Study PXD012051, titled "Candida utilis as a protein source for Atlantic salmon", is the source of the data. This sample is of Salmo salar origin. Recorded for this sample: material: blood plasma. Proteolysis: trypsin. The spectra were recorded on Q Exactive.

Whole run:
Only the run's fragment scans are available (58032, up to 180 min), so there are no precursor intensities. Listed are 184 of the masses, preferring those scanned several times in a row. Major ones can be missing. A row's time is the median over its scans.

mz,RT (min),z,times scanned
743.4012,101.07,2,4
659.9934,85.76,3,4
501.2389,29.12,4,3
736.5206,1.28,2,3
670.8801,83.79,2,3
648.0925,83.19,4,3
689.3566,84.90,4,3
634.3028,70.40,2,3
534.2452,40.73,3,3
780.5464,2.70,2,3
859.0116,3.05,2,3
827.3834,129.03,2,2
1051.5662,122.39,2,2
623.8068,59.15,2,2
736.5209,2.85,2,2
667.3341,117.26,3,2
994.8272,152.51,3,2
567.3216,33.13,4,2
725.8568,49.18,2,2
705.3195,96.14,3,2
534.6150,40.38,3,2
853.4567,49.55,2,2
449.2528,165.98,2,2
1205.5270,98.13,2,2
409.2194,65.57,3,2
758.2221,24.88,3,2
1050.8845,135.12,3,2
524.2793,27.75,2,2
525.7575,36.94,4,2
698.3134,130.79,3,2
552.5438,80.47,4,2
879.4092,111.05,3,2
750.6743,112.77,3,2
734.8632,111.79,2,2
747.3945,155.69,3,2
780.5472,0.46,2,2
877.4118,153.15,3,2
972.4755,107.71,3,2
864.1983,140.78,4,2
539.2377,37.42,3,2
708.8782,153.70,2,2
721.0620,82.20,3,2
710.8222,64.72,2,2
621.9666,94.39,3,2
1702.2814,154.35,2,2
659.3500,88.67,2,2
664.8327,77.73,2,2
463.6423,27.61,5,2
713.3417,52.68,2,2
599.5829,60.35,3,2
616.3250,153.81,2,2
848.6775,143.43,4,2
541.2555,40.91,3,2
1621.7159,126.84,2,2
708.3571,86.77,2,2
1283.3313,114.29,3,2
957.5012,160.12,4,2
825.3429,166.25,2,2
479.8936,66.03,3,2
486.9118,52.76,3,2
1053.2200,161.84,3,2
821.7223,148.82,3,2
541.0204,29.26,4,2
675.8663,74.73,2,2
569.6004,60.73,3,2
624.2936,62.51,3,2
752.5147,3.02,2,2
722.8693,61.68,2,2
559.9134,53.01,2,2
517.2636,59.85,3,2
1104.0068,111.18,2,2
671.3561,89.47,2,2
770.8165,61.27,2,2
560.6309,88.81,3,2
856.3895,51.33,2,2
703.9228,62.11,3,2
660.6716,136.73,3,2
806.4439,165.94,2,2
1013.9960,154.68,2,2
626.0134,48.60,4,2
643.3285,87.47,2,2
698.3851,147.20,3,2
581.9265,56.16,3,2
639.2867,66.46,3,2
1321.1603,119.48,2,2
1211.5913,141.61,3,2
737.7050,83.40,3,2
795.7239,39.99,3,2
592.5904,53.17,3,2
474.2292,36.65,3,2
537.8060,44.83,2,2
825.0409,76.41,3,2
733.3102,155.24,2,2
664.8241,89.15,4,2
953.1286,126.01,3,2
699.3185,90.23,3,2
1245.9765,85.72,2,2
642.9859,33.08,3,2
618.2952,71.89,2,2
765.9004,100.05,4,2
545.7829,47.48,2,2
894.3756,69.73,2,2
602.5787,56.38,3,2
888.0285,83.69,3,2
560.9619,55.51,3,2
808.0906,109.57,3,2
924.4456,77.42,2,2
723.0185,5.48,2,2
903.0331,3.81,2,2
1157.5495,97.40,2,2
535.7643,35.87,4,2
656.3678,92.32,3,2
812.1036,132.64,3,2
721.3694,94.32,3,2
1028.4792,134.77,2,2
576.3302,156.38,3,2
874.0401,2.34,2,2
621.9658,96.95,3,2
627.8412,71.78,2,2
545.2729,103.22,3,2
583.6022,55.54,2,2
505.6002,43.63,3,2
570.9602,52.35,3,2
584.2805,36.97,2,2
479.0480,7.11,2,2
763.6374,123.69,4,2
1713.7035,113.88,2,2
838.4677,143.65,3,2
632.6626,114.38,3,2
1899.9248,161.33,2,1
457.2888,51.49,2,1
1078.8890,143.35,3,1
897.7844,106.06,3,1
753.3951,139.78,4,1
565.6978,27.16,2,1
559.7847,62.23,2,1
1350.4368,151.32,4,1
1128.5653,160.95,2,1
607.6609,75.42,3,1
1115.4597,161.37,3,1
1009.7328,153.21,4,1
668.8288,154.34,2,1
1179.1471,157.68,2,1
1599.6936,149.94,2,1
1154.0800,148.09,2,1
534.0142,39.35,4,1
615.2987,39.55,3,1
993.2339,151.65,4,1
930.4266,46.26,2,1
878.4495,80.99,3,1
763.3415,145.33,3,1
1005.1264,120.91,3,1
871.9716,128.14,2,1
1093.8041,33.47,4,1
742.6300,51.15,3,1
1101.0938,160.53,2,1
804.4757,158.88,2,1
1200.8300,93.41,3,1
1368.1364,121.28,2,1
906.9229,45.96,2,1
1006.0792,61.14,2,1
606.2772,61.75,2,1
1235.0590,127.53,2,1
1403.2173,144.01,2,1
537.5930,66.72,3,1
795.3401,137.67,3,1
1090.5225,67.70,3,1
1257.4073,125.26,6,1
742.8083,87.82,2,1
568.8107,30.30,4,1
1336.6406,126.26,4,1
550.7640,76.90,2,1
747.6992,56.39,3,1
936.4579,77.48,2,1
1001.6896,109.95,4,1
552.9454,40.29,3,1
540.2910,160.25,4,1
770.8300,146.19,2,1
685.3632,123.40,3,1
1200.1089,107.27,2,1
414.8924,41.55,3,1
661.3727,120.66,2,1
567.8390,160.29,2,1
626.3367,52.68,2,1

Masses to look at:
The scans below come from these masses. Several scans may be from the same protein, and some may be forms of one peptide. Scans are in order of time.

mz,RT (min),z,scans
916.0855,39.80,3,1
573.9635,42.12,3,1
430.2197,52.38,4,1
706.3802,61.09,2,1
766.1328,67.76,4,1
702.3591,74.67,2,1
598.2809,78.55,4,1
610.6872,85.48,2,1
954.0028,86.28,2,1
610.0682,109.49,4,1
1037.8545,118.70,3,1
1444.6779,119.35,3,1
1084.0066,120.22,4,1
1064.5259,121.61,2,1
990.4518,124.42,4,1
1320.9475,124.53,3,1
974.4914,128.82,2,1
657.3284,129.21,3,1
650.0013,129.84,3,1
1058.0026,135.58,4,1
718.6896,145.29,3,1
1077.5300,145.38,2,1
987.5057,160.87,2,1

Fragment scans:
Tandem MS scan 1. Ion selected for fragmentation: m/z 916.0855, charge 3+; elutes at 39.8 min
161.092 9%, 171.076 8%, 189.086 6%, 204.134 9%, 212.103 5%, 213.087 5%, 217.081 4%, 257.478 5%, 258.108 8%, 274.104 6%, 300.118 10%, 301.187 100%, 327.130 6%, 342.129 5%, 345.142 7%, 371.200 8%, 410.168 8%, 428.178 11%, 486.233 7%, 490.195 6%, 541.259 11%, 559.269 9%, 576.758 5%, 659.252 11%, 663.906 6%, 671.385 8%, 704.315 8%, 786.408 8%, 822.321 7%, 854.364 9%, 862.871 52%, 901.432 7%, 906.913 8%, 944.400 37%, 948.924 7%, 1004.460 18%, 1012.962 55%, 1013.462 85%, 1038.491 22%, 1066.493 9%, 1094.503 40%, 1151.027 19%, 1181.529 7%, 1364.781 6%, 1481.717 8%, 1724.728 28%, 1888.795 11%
Candidates, best first: {"TSEGALYPDETTDAEKHDDRVDPGK": 0.99}
Source protein: ferroxidase (cp, A0A1S3KL83)
Fragment ions: {"161.092": "a_2", "171.076": "b_2-H2O", "189.086": "b_2", "204.134": "y_2", "213.087": "int PD", "217.081": "int SE", "258.108": "int EGA", "274.104": "int SEG", "300.118": "b_3-H2O", "301.187": "y_3", "342.129": "int PDE", "345.142": "int SEGA", "371.200": "int DRV", "428.178": "b_5-H2O", "486.233": "int DDRV", "541.259": "b_6-H2O", "559.269": "b_6", "659.252": "int PDETTD", "671.385": "y_6", "704.315": "b_7-H2O", "786.408": "y_7", "901.432": "y_8", "906.913": "y_16^2+", "1004.460": "y_18-NH3^2+", "1012.962": "y_18^2+", "1013.462": "y_18^2+ 13C", "1038.491": "y_9", "1094.503": "y_19^2+", "1151.027": "y_20^2+", "1481.717": "y_13"}

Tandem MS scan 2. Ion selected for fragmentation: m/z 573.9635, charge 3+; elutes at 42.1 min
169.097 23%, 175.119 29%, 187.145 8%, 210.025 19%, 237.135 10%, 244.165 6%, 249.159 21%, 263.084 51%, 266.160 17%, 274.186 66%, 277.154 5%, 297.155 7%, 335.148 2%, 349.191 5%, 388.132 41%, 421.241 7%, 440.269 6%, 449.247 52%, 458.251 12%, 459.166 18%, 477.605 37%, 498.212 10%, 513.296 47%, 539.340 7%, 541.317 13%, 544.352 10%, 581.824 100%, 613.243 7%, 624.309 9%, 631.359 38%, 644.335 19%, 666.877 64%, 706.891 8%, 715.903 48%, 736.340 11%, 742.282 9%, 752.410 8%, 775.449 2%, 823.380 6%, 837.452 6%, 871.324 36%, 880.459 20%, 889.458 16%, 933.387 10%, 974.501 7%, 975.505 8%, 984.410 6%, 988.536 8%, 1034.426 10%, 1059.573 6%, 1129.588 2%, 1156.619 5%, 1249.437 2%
Candidates, best first: {"C(pyrocam)FPAVHKPRPSGEVR": 0.70}
Source protein: ferroxidase (cp, A0A1S3KL83), if the peptide is right
Fragment ions: {"169.097": "int PA", "175.119": "y_1", "237.135": "int VH", "263.084": "a_2", "266.160": "int HK", "274.186": "y_2", "388.132": "b_3", "449.247": "y_8^2+", "459.166": "b_4", "513.296": "y_9^2+", "581.824": "y_10^2+", "624.309": "int PRPSGE", "631.359": "y_11^2+", "644.335": "y_6", "666.877": "y_12^2+", "706.891": "y_13-NH3^2+", "880.459": "y_8-NH3"}

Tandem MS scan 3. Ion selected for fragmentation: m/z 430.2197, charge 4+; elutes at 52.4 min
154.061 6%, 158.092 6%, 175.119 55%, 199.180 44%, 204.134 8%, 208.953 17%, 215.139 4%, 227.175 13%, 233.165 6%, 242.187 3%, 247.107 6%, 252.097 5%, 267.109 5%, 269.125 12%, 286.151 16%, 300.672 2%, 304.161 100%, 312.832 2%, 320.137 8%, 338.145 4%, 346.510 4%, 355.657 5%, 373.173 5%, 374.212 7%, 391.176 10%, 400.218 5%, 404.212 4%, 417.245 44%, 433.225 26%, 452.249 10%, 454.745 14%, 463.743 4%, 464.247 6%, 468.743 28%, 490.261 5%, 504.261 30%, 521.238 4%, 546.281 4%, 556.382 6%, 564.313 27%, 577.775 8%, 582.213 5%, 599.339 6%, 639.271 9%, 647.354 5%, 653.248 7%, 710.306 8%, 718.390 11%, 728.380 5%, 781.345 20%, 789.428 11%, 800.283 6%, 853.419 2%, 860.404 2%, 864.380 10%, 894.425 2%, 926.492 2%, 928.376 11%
Candidates, best first: {"LLKEDEHAAM(ox)FLER": 0.99}
Source protein: ferroxidase (cp, A0A1S3KL83)
Fragment ions: {"158.092": "y_1-NH3", "175.119": "y_1", "199.180": "a_2", "227.175": "b_2", "242.187": "int LK", "267.109": "int EH", "286.151": "y_2-H2O", "304.161": "y_2", "312.832": "b_8^3+", "320.137": "int EHA-H2O", "338.145": "int EHA", "373.173": "int KED", "400.218": "y_3-NH3", "417.245": "y_3", "433.225": "b_7^2+", "468.743": "b_8^2+", "504.261": "b_9^2+", "564.313": "y_4", "577.775": "b_10^2+", "599.339": "b_5", "647.354": "y_5-CH4SO", "718.390": "y_6-CH4SO", "728.380": "b_6", "789.428": "y_7-CH4SO", "853.419": "y_7"}

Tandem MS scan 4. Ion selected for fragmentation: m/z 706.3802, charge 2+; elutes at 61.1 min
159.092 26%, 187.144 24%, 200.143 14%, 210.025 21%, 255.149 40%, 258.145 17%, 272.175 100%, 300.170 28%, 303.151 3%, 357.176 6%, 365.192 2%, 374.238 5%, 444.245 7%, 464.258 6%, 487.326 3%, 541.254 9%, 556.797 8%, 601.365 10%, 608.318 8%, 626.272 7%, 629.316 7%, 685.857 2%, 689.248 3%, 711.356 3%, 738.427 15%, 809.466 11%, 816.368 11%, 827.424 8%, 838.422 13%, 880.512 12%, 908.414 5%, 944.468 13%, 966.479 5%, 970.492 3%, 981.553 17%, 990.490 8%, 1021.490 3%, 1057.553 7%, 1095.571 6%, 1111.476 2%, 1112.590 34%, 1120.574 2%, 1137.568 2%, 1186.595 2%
Candidates, best first: {"WIMTAAHNLVQK": 0.99}
Source protein: complement subcomponent C1r (c1r, A0ABM3DC40)
Fragment ions: {"159.092": "imm(W)", "258.145": "y_2-NH3", "272.175": "a_2", "300.170": "b_2", "365.192": "int HNL", "374.238": "y_3", "487.326": "y_4", "556.797": "y_10^2+", "601.365": "y_5", "738.427": "y_6", "809.466": "y_7", "880.512": "y_8", "908.414": "b_8-NH3", "981.553": "y_9", "1021.490": "b_9-NH3", "1095.571": "y_10-NH3", "1112.590": "y_10", "1120.574": "b_10-NH3", "1137.568": "b_10"}

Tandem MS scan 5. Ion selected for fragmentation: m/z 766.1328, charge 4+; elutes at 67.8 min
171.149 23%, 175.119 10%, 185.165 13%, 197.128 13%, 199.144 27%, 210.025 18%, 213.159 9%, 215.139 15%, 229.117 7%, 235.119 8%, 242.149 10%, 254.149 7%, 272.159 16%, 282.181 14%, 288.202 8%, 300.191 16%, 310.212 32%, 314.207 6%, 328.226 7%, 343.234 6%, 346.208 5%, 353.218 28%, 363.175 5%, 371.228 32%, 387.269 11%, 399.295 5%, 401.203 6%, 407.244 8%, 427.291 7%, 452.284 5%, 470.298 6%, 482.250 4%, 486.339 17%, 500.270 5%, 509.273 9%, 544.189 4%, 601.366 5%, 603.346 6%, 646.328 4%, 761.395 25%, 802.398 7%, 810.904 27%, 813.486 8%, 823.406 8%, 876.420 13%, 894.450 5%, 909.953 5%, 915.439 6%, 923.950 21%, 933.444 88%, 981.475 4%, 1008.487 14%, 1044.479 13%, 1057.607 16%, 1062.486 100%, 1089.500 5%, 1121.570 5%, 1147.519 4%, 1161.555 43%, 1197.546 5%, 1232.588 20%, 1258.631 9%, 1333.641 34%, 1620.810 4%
Candidates, best first: {"LTLVLQTDDTN(deam)PEPHQHLGFSAHYQAK": 0.95}
Source protein: complement subcomponent C1r (c1r, A0ABM3DC40)
Fragment ions: {"197.128": "b_2-H2O", "215.139": "b_2", "310.212": "b_3-H2O", "314.207": "int TLV", "328.226": "b_3", "346.208": "y_3", "363.175": "int PHQ", "399.295": "a_4", "427.291": "b_4", "509.273": "y_4", "646.328": "y_5", "802.398": "y_14-NH3^2+", "810.904": "y_14^2+", "915.439": "y_16-NH3^2+", "923.950": "y_16^2+", "981.475": "y_17^2+", "1008.487": "y_9", "1089.500": "y_19^2+", "1121.570": "y_10", "1197.546": "y_21^2+", "1258.631": "y_11", "1620.810": "y_14"}

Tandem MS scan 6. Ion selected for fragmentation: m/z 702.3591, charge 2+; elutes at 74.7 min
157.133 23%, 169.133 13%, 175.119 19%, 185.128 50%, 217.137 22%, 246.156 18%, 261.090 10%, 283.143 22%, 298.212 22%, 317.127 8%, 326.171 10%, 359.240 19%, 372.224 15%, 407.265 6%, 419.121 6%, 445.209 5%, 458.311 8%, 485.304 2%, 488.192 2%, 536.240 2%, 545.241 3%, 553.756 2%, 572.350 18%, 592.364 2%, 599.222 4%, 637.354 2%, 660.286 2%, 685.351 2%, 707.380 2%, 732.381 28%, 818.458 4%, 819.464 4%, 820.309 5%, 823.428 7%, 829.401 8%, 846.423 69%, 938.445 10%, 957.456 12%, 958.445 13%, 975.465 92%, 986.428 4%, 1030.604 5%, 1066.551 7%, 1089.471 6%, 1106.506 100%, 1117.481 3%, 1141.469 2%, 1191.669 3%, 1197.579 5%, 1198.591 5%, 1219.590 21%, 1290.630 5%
Candidates, best first: {"LAIMENC(cam)NVLAR": 0.99}
Source protein: Fructose-bisphosphate aldolase A (B5DGM7)
Fragment ions: {"157.133": "a_2", "175.119": "y_1", "185.128": "b_2", "246.156": "y_2", "261.090": "int ME", "298.212": "b_3", "359.240": "y_3", "445.209": "int AIME", "458.311": "y_4", "488.192": "int NC(cam)NV", "545.241": "y_9-NH3^2+", "553.756": "y_9^2+", "572.350": "y_5", "732.381": "y_6", "829.401": "y_7-NH3", "846.423": "y_7", "957.456": "y_8-H2O", "958.445": "y_8-NH3", "975.465": "y_8", "1089.471": "y_9-NH3", "1106.506": "y_9", "1219.590": "y_10", "1290.630": "y_11"}

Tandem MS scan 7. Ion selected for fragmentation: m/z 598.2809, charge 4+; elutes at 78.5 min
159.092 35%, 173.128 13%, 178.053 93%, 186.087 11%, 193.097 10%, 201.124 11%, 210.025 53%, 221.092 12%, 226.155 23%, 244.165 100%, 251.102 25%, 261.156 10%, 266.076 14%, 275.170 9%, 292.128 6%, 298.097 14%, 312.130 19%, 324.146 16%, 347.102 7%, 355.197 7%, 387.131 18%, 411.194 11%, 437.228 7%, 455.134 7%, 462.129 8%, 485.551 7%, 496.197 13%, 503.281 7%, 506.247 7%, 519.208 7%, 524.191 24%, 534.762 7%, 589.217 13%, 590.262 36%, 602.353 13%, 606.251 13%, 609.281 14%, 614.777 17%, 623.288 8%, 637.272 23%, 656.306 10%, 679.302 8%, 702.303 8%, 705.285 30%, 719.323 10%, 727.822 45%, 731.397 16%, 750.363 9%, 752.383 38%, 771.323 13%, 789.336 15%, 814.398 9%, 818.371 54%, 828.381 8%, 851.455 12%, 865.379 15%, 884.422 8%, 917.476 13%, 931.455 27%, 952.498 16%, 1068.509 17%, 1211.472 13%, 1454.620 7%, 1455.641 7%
Candidates, best first: {"NGQWHLSLPEC(cam)HIIDC(cam)GEPK": 0.99}
Source protein: complement subcomponent C1r (c1r, A0ABM3DC40)
Fragment ions: {"159.092": "imm(W)", "226.155": "y_2-H2O", "244.165": "y_2", "347.102": "int C(cam)GE", "355.197": "y_3-H2O", "387.131": "int PEC(cam)", "437.228": "int WHL", "462.129": "int DC(cam)GE", "485.551": "y_12^3+", "524.191": "int PEC(cam)H", "534.762": "y_9^2+", "590.262": "y_5", "614.777": "y_10^2+", "637.272": "int PEC(cam)HI", "679.302": "y_11^2+", "705.285": "y_6", "719.323": "b_6-NH3", "727.822": "y_12^2+", "750.363": "int PEC(cam)HII", "818.371": "y_7", "884.422": "y_15^2+", "931.455": "y_8", "1068.509": "y_9"}

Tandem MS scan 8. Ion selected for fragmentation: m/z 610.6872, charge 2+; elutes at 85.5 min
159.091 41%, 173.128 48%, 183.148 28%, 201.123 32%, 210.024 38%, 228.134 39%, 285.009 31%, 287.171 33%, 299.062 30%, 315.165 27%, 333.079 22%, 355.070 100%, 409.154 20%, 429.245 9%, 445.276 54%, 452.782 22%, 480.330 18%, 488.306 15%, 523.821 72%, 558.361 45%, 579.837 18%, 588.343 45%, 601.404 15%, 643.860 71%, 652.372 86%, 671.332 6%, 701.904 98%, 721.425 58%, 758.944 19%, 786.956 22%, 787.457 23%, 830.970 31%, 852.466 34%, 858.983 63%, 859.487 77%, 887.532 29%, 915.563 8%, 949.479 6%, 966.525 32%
Candidates, best first: not identified

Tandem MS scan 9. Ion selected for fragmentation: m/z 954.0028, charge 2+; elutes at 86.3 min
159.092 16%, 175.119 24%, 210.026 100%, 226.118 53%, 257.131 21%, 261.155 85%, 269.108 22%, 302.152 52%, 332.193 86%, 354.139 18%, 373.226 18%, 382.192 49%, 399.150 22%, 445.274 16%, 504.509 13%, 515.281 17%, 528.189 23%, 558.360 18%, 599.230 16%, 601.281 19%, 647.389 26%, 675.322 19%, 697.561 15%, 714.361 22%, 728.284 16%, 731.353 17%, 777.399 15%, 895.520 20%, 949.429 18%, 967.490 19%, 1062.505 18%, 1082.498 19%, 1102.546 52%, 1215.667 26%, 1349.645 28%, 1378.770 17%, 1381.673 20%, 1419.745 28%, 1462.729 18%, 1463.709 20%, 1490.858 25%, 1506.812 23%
Candidates, best first: {"IGMVSGFGIKEDDIIANK": 0.90}
Source protein: complement subcomponent C1r (c1r, A0ABM3DC40)
Fragment ions: {"261.155": "y_2", "302.152": "b_3", "332.193": "y_3", "445.274": "y_4", "558.360": "y_5", "675.322": "b_13^2+", "731.353": "b_8-H2O", "1102.546": "b_11-NH3", "1215.667": "y_11", "1349.645": "b_13", "1419.745": "y_13", "1462.729": "b_14"}

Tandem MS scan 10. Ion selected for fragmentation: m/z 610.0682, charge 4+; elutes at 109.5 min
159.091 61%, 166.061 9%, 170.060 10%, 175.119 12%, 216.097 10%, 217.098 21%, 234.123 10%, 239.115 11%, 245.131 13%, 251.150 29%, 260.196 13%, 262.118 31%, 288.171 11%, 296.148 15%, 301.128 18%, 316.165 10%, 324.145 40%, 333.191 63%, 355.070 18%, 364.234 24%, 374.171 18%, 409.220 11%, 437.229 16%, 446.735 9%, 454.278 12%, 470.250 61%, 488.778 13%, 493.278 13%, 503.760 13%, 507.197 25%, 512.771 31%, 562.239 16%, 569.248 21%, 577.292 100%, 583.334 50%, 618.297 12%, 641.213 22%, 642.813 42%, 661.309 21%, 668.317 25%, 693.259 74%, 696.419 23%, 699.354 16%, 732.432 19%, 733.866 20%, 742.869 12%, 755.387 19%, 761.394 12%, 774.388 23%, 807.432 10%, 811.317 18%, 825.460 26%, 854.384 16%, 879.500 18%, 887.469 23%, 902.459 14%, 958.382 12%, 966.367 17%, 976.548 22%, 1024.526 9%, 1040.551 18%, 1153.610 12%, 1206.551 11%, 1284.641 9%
Candidates, best first: {"FNYHVLLHEMISQEIIHWK": 0.99}
Source protein: Latexin (LXN, B5X2I6)
Fragment ions: {"159.091": "imm(W)", "216.097": "int SQ", "234.123": "a_2", "245.131": "int MI", "251.150": "int LH", "262.118": "b_2", "296.148": "int HW-CO", "301.128": "int YH", "316.165": "y_2-NH3", "324.145": "int HW", "333.191": "y_2", "364.234": "int LLH", "374.171": "int EMI", "437.229": "int IHW", "470.250": "y_3", "493.278": "int LLHE", "503.760": "b_8-H2O^2+", "512.771": "b_8^2+", "562.239": "b_4", "577.292": "b_9^2+", "583.334": "y_4", "642.813": "b_10^2+", "661.309": "b_5", "696.419": "y_5", "699.354": "b_11^2+", "733.866": "b_12-H2O^2+", "742.869": "b_12^2+", "774.388": "b_6", "825.460": "y_6", "887.469": "b_7", "1024.526": "b_8", "1040.551": "y_8"}

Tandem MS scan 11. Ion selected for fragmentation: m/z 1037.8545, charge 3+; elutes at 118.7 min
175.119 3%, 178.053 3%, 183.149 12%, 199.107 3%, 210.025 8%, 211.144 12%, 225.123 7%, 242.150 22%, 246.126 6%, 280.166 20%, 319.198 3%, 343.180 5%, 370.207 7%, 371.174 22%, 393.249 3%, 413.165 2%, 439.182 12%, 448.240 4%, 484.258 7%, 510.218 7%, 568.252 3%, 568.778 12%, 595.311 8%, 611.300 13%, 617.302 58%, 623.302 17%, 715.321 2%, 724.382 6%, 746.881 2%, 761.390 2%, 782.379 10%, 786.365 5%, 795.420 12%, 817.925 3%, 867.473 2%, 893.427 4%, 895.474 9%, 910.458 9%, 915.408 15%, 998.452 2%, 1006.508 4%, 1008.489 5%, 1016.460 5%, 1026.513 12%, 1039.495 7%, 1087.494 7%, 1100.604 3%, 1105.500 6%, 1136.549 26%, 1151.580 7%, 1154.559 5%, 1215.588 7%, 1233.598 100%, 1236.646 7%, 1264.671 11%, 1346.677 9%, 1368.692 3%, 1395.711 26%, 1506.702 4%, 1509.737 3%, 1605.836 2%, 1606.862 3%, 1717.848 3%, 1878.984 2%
Candidates, best first: {"LQQPLTFHADIMPLC(cam)LPPEDAIYETAK": 0.99}
Source protein: complement subcomponent C1r (c1r, A0ABM3DC40)
Fragment ions: {"183.149": "int PL-CO", "211.144": "int PL", "225.123": "b_2-NH3", "242.150": "b_2", "319.198": "y_3", "370.207": "b_3", "371.174": "int PLC(cam)", "413.165": "int PEDA", "439.182": "int PPED", "448.240": "y_4", "484.258": "int PLC(cam)L", "510.218": "int PPEDA", "568.778": "y_10^2+", "611.300": "y_5", "617.302": "y_11^2+", "623.302": "int PPEDAI", "724.382": "y_6", "746.881": "b_13^2+", "795.420": "y_7", "893.427": "y_8-NH3", "910.458": "y_8", "1039.495": "y_9", "1136.549": "y_10", "1151.580": "b_10", "1215.588": "y_11-H2O", "1233.598": "y_11", "1264.671": "b_11", "1346.677": "y_12", "1395.711": "b_12", "1506.702": "y_13", "1605.836": "b_14", "1878.984": "b_16"}

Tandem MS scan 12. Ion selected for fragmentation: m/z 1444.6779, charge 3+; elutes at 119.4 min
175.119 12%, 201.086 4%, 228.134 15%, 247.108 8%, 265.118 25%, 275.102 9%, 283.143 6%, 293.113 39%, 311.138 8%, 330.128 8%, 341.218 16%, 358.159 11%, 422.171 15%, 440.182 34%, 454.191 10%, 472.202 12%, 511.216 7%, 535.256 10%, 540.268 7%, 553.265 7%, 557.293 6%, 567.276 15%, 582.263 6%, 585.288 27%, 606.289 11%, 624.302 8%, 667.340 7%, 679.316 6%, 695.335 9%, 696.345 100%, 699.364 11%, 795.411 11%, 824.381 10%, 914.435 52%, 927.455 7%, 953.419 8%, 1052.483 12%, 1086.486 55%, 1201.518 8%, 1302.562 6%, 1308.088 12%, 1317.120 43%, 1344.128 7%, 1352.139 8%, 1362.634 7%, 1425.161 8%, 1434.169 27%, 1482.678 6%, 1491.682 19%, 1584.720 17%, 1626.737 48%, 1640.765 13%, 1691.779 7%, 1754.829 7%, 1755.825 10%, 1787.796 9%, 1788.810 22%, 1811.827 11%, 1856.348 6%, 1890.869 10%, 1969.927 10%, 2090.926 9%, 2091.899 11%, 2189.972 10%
Candidates, best first: {"EYFIAAEEVLWDYAPSQVNHGTGKPLNTDGDSETFFQR": 0.90}
Source protein: ferroxidase (cp, A0A1S3KL83)
Fragment ions: {"175.119": "y_1", "201.086": "int AE", "228.134": "int QV", "265.118": "a_2", "275.102": "b_2-H2O", "283.143": "int YF-CO", "293.113": "b_2", "311.138": "int YF", "330.128": "int AEE", "358.159": "int EEV", "422.171": "b_3-H2O", "440.182": "b_3", "535.256": "b_4-H2O", "553.265": "b_4", "606.289": "b_5-H2O", "624.302": "b_5", "667.340": "a_6", "695.335": "b_6", "824.381": "b_7", "914.435": "y_7", "953.419": "b_8", "1052.483": "b_9", "1086.486": "y_9", "1201.518": "y_10", "1302.562": "y_11", "1352.139": "y_25^2+", "1425.161": "y_26-NH3^2+", "1482.678": "y_27-NH3^2+", "1626.737": "y_14", "1640.765": "y_29^2+", "1754.829": "y_15", "1755.825": "y_15 13C", "1969.927": "y_18"}

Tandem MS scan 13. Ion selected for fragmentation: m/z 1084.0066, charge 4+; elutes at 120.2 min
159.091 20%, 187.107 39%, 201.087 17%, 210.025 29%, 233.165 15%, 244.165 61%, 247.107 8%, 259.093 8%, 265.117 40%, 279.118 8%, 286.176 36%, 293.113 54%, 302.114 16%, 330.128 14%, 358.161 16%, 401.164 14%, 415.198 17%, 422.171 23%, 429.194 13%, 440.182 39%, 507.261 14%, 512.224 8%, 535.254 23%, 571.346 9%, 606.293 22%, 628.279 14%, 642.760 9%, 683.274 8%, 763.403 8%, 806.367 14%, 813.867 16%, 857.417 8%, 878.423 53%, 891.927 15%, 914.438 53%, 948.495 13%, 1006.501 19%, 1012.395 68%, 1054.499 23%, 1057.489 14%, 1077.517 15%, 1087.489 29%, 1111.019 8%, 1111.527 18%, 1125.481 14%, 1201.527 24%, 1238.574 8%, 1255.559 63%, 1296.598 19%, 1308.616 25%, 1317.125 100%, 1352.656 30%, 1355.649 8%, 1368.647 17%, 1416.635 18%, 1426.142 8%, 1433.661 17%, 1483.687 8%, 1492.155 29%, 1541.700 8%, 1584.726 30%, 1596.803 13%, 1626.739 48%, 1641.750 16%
Candidates, best first: {"EYFIAAEEVLWDYAPSQVN(deam)HGTGKPLNTDGDSETFFQR": 0.25, "EYFIAAEEVLWDYAPSQ(deam)VNHGTGKPLNTDGDSETFFQR": 0.15, "EYFIAAEEVLWDYAPSQVNHGTGKPLN(deam)TDGDSETFFQR": 0.10}
Source protein: ferroxidase (cp, A0A1S3KL83), if the peptide is right
Fragment ions, taking the likeliest candidate: {"159.091": "imm(W)", "201.087": "int AE", "259.093": "int EE", "265.117": "a_2", "293.113": "b_2", "302.114": "int WD", "358.161": "int EEV", "415.198": "int LWD", "422.171": "b_3-H2O", "440.182": "b_3", "535.254": "b_4-H2O", "606.293": "b_5-H2O", "806.367": "b_7-H2O", "813.867": "y_14^2+", "878.423": "y_24^3+", "914.438": "y_7", "1111.527": "y_20^2+", "1201.527": "y_10", "1308.616": "y_24-NH3^2+", "1317.125": "y_24^2+", "1352.656": "y_25^2+", "1416.635": "y_12", "1584.726": "y_28^2+", "1626.739": "y_14"}

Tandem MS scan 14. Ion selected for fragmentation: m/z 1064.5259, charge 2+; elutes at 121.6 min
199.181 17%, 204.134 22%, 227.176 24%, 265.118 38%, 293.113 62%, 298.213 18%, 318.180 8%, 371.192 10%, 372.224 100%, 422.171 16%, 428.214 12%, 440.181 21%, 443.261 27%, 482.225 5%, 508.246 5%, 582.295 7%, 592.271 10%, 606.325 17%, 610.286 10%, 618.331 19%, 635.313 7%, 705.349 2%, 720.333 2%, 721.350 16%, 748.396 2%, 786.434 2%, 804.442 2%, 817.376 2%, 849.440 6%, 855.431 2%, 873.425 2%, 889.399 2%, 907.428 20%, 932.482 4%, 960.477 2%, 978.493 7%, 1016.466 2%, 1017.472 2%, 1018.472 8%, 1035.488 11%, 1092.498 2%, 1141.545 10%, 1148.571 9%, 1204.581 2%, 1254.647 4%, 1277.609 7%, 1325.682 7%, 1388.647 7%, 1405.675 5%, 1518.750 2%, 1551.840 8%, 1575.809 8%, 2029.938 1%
Candidates, best first: {"EYFIGIQEIQWDYAPAGK": 0.99}
Source protein: ferroxidase (cp, A0A1S3KL83)
Fragment ions: {"204.134": "y_2", "265.118": "a_2", "293.113": "b_2", "318.180": "int FIG", "371.192": "int IQE", "372.224": "y_4", "422.171": "b_3-H2O", "428.214": "int GIQE", "440.181": "b_3", "443.261": "y_5", "582.295": "a_5", "592.271": "b_5-H2O", "606.325": "y_6", "610.286": "b_5", "721.350": "y_7", "907.428": "y_8", "1017.472": "y_9-H2O", "1035.488": "y_9", "1148.571": "y_10", "1204.581": "b_10-NH3", "1277.609": "y_11", "1388.647": "y_12-NH3", "1405.675": "y_12", "1518.750": "y_13"}

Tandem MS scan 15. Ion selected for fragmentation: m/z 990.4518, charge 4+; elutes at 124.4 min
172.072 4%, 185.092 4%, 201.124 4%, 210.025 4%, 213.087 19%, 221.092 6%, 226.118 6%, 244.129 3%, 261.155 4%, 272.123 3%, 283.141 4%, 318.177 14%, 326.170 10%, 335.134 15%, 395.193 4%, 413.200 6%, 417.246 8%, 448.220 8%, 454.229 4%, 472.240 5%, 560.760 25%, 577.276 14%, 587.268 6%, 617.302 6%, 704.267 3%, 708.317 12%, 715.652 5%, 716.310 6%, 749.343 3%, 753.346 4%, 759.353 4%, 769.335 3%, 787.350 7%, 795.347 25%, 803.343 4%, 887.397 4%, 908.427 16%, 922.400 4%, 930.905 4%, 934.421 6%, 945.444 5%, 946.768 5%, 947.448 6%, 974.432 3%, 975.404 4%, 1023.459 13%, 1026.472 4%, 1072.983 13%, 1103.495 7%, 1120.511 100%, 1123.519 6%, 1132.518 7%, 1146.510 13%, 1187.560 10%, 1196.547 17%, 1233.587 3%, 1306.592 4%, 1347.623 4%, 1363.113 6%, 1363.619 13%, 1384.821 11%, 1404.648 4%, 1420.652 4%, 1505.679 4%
Candidates, best first: {"VDKEDEAFQESNLMHSIN(deam)GFVYGNLPDLSMC(cam)VGNK": 0.60, "VDKEDEAFQESNLMHSINGFVYGNLPDLSMC(cam)VGNK as its M+1 isotope": 0.25, "VDKEDEAFQESNLMHSINGFVYGN(deam)LPDLSMC(cam)VGNK": 0.05}
Source protein: ferroxidase (cp, A0A1S3KL83)
Fragment ions, taking the likeliest candidate: {"172.072": "int GN", "185.092": "int PD-CO", "201.124": "int SI", "213.087": "int PD", "221.092": "int YG", "244.129": "y_2-NH3", "261.155": "y_2", "318.177": "y_3", "326.170": "b_3-NH3", "335.134": "int YGN", "413.200": "int PDLS", "417.246": "y_4", "448.220": "int YGNL", "454.229": "b_4-H2O", "472.240": "b_4", "560.760": "y_10^2+", "577.276": "y_5", "587.268": "b_5", "617.302": "y_11^2+", "708.317": "y_6", "716.310": "b_6", "753.346": "b_13^2+", "759.353": "a_7", "769.335": "b_7-H2O", "787.350": "b_7", "795.347": "y_7", "887.397": "b_15^2+", "908.427": "y_8", "922.400": "b_16-NH3^2+", "930.905": "b_16^2+", "934.421": "b_8", "1023.459": "y_9", "1103.495": "y_10-NH3", "1120.511": "y_10", "1196.547": "b_21^2+", "1233.587": "y_11", "1306.592": "b_23^2+", "1347.623": "y_12", "1363.619": "b_24^2+", "1404.648": "y_13", "1505.679": "b_13"}

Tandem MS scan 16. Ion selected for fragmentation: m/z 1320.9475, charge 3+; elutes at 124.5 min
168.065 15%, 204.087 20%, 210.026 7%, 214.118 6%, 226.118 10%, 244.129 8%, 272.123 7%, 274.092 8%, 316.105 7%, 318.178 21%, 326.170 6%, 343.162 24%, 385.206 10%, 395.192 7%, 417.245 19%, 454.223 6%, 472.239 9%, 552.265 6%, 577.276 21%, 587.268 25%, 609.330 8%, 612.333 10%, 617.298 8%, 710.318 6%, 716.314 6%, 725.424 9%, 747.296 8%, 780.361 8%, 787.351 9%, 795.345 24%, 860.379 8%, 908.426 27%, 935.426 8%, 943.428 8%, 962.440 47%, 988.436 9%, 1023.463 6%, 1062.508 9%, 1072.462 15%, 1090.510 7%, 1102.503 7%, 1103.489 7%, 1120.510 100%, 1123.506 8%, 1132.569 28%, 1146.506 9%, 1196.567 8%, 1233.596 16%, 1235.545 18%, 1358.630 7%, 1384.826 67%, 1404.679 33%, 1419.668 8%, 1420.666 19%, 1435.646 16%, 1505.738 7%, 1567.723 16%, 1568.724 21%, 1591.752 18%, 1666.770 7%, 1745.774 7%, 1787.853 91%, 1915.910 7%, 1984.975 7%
Candidates, best first: {"VDKEDEAFQESNLMHSINGFVYGNLPDLSMC(cam)VGNK as its M+3 isotope": 0.85}
Source protein: ferroxidase (cp, A0A1S3KL83)
Fragment ions: {"244.129": "y_2-NH3", "318.178": "y_3", "326.170": "b_3-NH3", "417.245": "y_4", "454.223": "b_4-H2O", "472.239": "b_4", "577.276": "y_5", "587.268": "b_5", "617.298": "y_11^2+", "716.314": "b_6", "787.351": "b_7", "795.345": "y_7", "908.426": "y_8", "1023.463": "y_9", "1102.503": "y_10-H2O", "1103.489": "y_10-NH3", "1120.510": "y_10", "1146.506": "b_20^2+", "1233.596": "y_11", "1404.679": "y_13", "1419.668": "b_25^2+", "1567.723": "y_14", "1568.724": "y_14 13C", "1666.770": "y_15"}

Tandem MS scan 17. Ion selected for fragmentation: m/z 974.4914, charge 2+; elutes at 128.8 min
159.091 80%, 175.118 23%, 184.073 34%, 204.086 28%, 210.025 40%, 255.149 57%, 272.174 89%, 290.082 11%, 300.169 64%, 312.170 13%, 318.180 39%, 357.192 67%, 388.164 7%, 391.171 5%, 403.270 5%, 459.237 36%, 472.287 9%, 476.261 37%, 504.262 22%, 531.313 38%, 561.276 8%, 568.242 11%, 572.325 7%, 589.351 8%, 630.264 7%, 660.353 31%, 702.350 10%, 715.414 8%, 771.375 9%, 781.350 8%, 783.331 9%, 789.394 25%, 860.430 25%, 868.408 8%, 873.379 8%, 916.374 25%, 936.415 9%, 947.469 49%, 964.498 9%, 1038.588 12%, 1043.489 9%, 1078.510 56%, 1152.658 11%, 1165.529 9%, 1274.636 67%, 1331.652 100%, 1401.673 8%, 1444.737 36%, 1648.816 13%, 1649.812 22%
Candidates, best first: {"WLGFLGPVMSAEEGDVIK": 0.90}
Source protein: ferroxidase (cp, A0A1S3KL83)
Fragment ions: {"159.091": "imm(W)", "272.174": "a_2", "300.169": "b_2", "318.180": "int LGF", "357.192": "b_3", "476.261": "a_4", "504.262": "b_4", "531.313": "y_5", "660.353": "y_6", "771.375": "y_7-H2O", "789.394": "y_7", "860.430": "y_8", "947.469": "y_9", "1078.510": "y_10", "1274.636": "y_12", "1331.652": "y_13", "1444.737": "y_14", "1648.816": "y_16", "1649.812": "y_16 13C"}

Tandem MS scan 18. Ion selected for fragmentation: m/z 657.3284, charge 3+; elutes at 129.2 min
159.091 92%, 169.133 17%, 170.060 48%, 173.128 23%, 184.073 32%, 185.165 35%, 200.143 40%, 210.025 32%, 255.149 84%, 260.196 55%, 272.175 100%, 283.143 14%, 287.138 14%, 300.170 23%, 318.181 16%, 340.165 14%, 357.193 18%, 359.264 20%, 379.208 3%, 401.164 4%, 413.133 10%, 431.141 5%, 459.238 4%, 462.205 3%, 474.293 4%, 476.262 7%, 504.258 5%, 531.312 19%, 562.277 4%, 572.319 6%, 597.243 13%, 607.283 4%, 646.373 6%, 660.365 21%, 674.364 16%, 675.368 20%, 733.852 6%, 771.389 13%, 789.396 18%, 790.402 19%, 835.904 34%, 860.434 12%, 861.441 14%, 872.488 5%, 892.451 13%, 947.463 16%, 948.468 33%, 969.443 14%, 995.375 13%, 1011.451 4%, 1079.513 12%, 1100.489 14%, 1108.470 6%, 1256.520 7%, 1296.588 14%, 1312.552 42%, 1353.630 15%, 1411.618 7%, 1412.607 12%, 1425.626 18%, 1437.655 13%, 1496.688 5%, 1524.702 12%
Candidates, best first: unidentified

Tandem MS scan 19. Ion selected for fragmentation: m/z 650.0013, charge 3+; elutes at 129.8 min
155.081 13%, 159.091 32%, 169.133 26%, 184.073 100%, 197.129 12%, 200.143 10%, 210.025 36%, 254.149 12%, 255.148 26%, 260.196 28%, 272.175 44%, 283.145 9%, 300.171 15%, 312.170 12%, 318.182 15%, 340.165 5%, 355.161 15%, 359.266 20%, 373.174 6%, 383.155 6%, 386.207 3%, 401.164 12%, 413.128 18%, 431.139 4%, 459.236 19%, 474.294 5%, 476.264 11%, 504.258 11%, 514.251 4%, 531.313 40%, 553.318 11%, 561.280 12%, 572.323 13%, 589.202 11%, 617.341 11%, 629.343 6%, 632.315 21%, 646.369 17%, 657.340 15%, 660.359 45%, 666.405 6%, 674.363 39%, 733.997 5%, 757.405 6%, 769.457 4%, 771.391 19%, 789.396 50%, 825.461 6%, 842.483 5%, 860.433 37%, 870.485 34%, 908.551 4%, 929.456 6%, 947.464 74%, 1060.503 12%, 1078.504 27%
The same neutral mass as scan 17, at another charge. The peaks in common include scan 17's b_2, b_4, y_5, y_6, y_7, y_8, y_9 and y_10.
Candidates, best first: {"WLGFLGPVMSAEEGDVIK": 0.99}
Source protein: ferroxidase (cp, A0A1S3KL83)
Fragment ions: {"155.081": "int GP", "159.091": "imm(W)", "169.133": "int PV-CO", "197.129": "int PV", "254.149": "int GPV", "260.196": "y_2", "272.175": "a_2", "300.171": "b_2", "318.182": "int LGF", "359.266": "y_3", "401.164": "int EGDV", "431.139": "int EEGD", "474.294": "y_4", "476.264": "a_4", "504.258": "b_4", "531.313": "y_5", "617.341": "b_5", "646.369": "a_6", "660.359": "y_6", "674.363": "b_6", "771.391": "y_7-H2O", "789.396": "y_7", "860.433": "y_8", "870.485": "b_8", "929.456": "y_9-H2O", "947.464": "y_9", "1060.503": "y_10-H2O", "1078.504": "y_10"}

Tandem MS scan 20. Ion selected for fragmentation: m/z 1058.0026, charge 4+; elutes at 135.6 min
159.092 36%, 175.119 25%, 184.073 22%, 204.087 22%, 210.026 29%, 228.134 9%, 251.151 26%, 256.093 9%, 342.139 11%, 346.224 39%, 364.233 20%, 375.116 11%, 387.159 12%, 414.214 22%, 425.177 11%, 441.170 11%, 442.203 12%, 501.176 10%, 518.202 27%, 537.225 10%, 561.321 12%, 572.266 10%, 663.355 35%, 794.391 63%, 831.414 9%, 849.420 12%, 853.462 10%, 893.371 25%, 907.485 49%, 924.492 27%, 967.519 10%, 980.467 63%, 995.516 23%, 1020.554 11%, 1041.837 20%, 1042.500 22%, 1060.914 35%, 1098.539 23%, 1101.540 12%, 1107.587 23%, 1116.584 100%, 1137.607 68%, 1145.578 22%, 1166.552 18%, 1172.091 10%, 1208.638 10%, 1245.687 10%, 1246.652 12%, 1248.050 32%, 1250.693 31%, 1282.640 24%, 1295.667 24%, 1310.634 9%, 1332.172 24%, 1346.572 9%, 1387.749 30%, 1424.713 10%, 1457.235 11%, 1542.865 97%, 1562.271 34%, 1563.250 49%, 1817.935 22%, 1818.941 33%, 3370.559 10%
Candidates, best first: {"ASNNMVSGN(deam)DIPDSYGLMEPGMKPFWHLGGVASSFIMLR as its M+2 isotope": 0.55, "ASNNMVSGNDIPDSYGLMEPGMKPFWHLGGVASSFIMLR as its M+3 isotope": 0.35}
Source protein: Latexin (LXN, B5X2I6)
Fragment ions, taking the likeliest candidate: {"159.092": "imm(W)", "175.119": "y_1", "228.134": "int LGG", "256.093": "b_3-NH3", "375.116": "int SGN(deam)D", "387.159": "b_4", "414.214": "int PGMK", "501.176": "b_5-NH3", "518.202": "b_5", "853.462": "y_7", "907.485": "y_8-NH3", "924.492": "y_8", "1041.837": "y_28^3+", "1107.587": "y_20-NH3^2+", "1137.607": "y_11", "1172.091": "y_21-NH3^2+", "1250.693": "y_12", "1387.749": "y_13", "1562.271": "y_28^2+", "1817.935": "y_16", "1818.941": "y_16 13C"}

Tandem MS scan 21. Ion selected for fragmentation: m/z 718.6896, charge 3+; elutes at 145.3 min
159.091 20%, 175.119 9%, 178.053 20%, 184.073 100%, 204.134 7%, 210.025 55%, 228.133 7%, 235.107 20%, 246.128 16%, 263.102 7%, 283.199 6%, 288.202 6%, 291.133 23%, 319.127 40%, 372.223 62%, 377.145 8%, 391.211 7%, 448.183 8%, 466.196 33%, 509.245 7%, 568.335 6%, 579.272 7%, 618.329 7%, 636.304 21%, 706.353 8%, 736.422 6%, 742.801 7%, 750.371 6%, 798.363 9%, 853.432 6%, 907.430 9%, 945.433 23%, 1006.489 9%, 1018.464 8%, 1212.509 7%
Candidates, best first: {"(+26)-EYFIGIQEIQWDYAPAGK": 0.40}
Source protein: ferroxidase (cp, A0A1S3KL83), if the peptide is right
Fragment ions: {"159.091": "imm(W)", "204.134": "y_2", "235.107": "int YA", "291.133": "a_2", "319.127": "b_2", "372.223": "y_4", "448.183": "b_3-H2O", "466.196": "b_3", "509.245": "y_9-H2O^2+", "579.272": "b_4", "636.304": "b_5", "907.430": "y_8", "1006.489": "b_8", "1018.464": "y_9-NH3"}

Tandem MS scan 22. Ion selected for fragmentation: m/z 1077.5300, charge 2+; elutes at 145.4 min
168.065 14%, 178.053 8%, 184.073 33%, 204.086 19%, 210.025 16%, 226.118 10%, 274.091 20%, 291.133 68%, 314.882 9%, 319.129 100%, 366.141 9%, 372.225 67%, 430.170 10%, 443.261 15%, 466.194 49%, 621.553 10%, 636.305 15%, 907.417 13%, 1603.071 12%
Candidates, best first: {"(+26)-EYFIGIQEIQWDYAPAGK": 0.40}
Source protein: ferroxidase (cp, A0A1S3KL83), if the peptide is right
Fragment ions: {"226.118": "int PAG", "291.133": "a_2", "319.129": "b_2", "372.225": "y_4", "430.170": "int QWD", "443.261": "y_5", "466.194": "b_3", "636.305": "b_5", "907.417": "y_8"}

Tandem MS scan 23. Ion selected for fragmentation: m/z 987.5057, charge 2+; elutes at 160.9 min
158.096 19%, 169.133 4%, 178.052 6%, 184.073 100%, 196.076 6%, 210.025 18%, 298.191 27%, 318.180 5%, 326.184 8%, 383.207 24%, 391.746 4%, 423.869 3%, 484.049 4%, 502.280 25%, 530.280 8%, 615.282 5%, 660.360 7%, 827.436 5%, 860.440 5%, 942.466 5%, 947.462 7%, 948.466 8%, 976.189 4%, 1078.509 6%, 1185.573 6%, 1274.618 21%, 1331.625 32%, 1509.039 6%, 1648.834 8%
Compared with scan 19, the neutral mass is about 26.01 Da heavier. The peaks in common include scan 19's y_6, y_8, y_9 and y_10. Shifted by that mass: scan 19's b_2 to 326.184, b_4 to 530.280.
Candidates, best first: {"(+26)-WLGFLGPVMSAEEGDVIK": 0.85}
Source protein: ferroxidase (cp, A0A1S3KL83)
Fragment ions: {"298.191": "a_2", "318.180": "int LGF", "326.184": "b_2", "383.207": "b_3", "502.280": "a_4", "530.280": "b_4", "615.282": "int PVMSAE", "660.360": "y_6", "860.440": "y_8", "947.462": "y_9", "948.466": "y_9 13C", "1078.509": "y_10", "1274.618": "y_12", "1331.625": "y_13", "1648.834": "y_16"}

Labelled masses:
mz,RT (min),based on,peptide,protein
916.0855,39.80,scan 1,TSEGALYPDETTDAEKHDDRVDPGK,ferroxidase (A0A1S3KL83)
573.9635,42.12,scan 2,C(pyrocam)FPAVHKPRPSGEVR (uncertain),"ferroxidase (A0A1S3KL83), if the peptide is right"
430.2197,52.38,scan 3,LLKEDEHAAM(ox)FLER,ferroxidase (A0A1S3KL83)
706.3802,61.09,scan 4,WIMTAAHNLVQK,c1r
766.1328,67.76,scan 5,LTLVLQTDDTN(deam)PEPHQHLGFSAHYQAK,c1r
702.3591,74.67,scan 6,LAIMENC(cam)NVLAR,Fructose-bisphosphate aldolase A (B5DGM7)
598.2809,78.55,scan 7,NGQWHLSLPEC(cam)HIIDC(cam)GEPK,c1r
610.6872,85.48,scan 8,unknown,-
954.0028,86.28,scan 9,IGMVSGFGIKEDDIIANK,c1r
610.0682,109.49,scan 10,FNYHVLLHEMISQEIIHWK,LXN
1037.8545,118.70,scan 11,LQQPLTFHADIMPLC(cam)LPPEDAIYETAK,c1r
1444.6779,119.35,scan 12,EYFIAAEEVLWDYAPSQVNHGTGKPLNTDGDSETFFQR,ferroxidase (A0A1S3KL83)
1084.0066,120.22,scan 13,EYFIAAEEVLWDYAPSQVN(deam)HGTGKPLNTDGDSETFFQR (only a guess),"ferroxidase (A0A1S3KL83), if the peptide is right"
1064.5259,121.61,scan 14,EYFIGIQEIQWDYAPAGK,ferroxidase (A0A1S3KL83)
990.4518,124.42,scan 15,VDKEDEAFQESNLMHSIN(deam)GFVYGNLPDLSMC(cam)VGNK (uncertain),ferroxidase (A0A1S3KL83)
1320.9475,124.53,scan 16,VDKEDEAFQESNLMHSINGFVYGNLPDLSMC(cam)VGNK as its M+3 isotope,ferroxidase (A0A1S3KL83)
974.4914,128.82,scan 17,WLGFLGPVMSAEEGDVIK,ferroxidase (A0A1S3KL83)
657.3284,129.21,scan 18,unknown,-
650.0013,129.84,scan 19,WLGFLGPVMSAEEGDVIK,ferroxidase (A0A1S3KL83)
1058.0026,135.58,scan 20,ASNNMVSGN(deam)DIPDSYGLMEPGMKPFWHLGGVASSFIMLR as its M+2 isotope (uncertain),LXN
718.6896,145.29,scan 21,(+26)-EYFIGIQEIQWDYAPAGK (only a guess),"ferroxidase (A0A1S3KL83), if the peptide is right"
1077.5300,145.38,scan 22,(+26)-EYFIGIQEIQWDYAPAGK (only a guess),"ferroxidase (A0A1S3KL83), if the peptide is right"
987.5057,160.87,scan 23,(+26)-WLGFLGPVMSAEEGDVIK,ferroxidase (A0A1S3KL83)

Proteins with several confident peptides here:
- Scans 1, 3, 12, 14, 15, 16, 17, 19 and 23: 6 peptides of ferroxidase (cp, A0A1S3KL83). These scans cover residues 24-41, 48-61, 92-109, 132-156, 290-324 and 416-453 of its 1122 residues. Scans 2, 13, 21 and 22 may belong here too.
- Scans 4, 5, 7, 9 and 11: 5 peptides of complement subcomponent C1r (c1r, A0ABM3DC40). These scans cover residues 115-141, 361-380, 490-501 and 556-600 of its 707 residues.
- Scans 10 and 20: 2 peptides of Latexin (LXN, B5X2I6). These scans cover residues 169-207 and 235-253 of its 286 residues.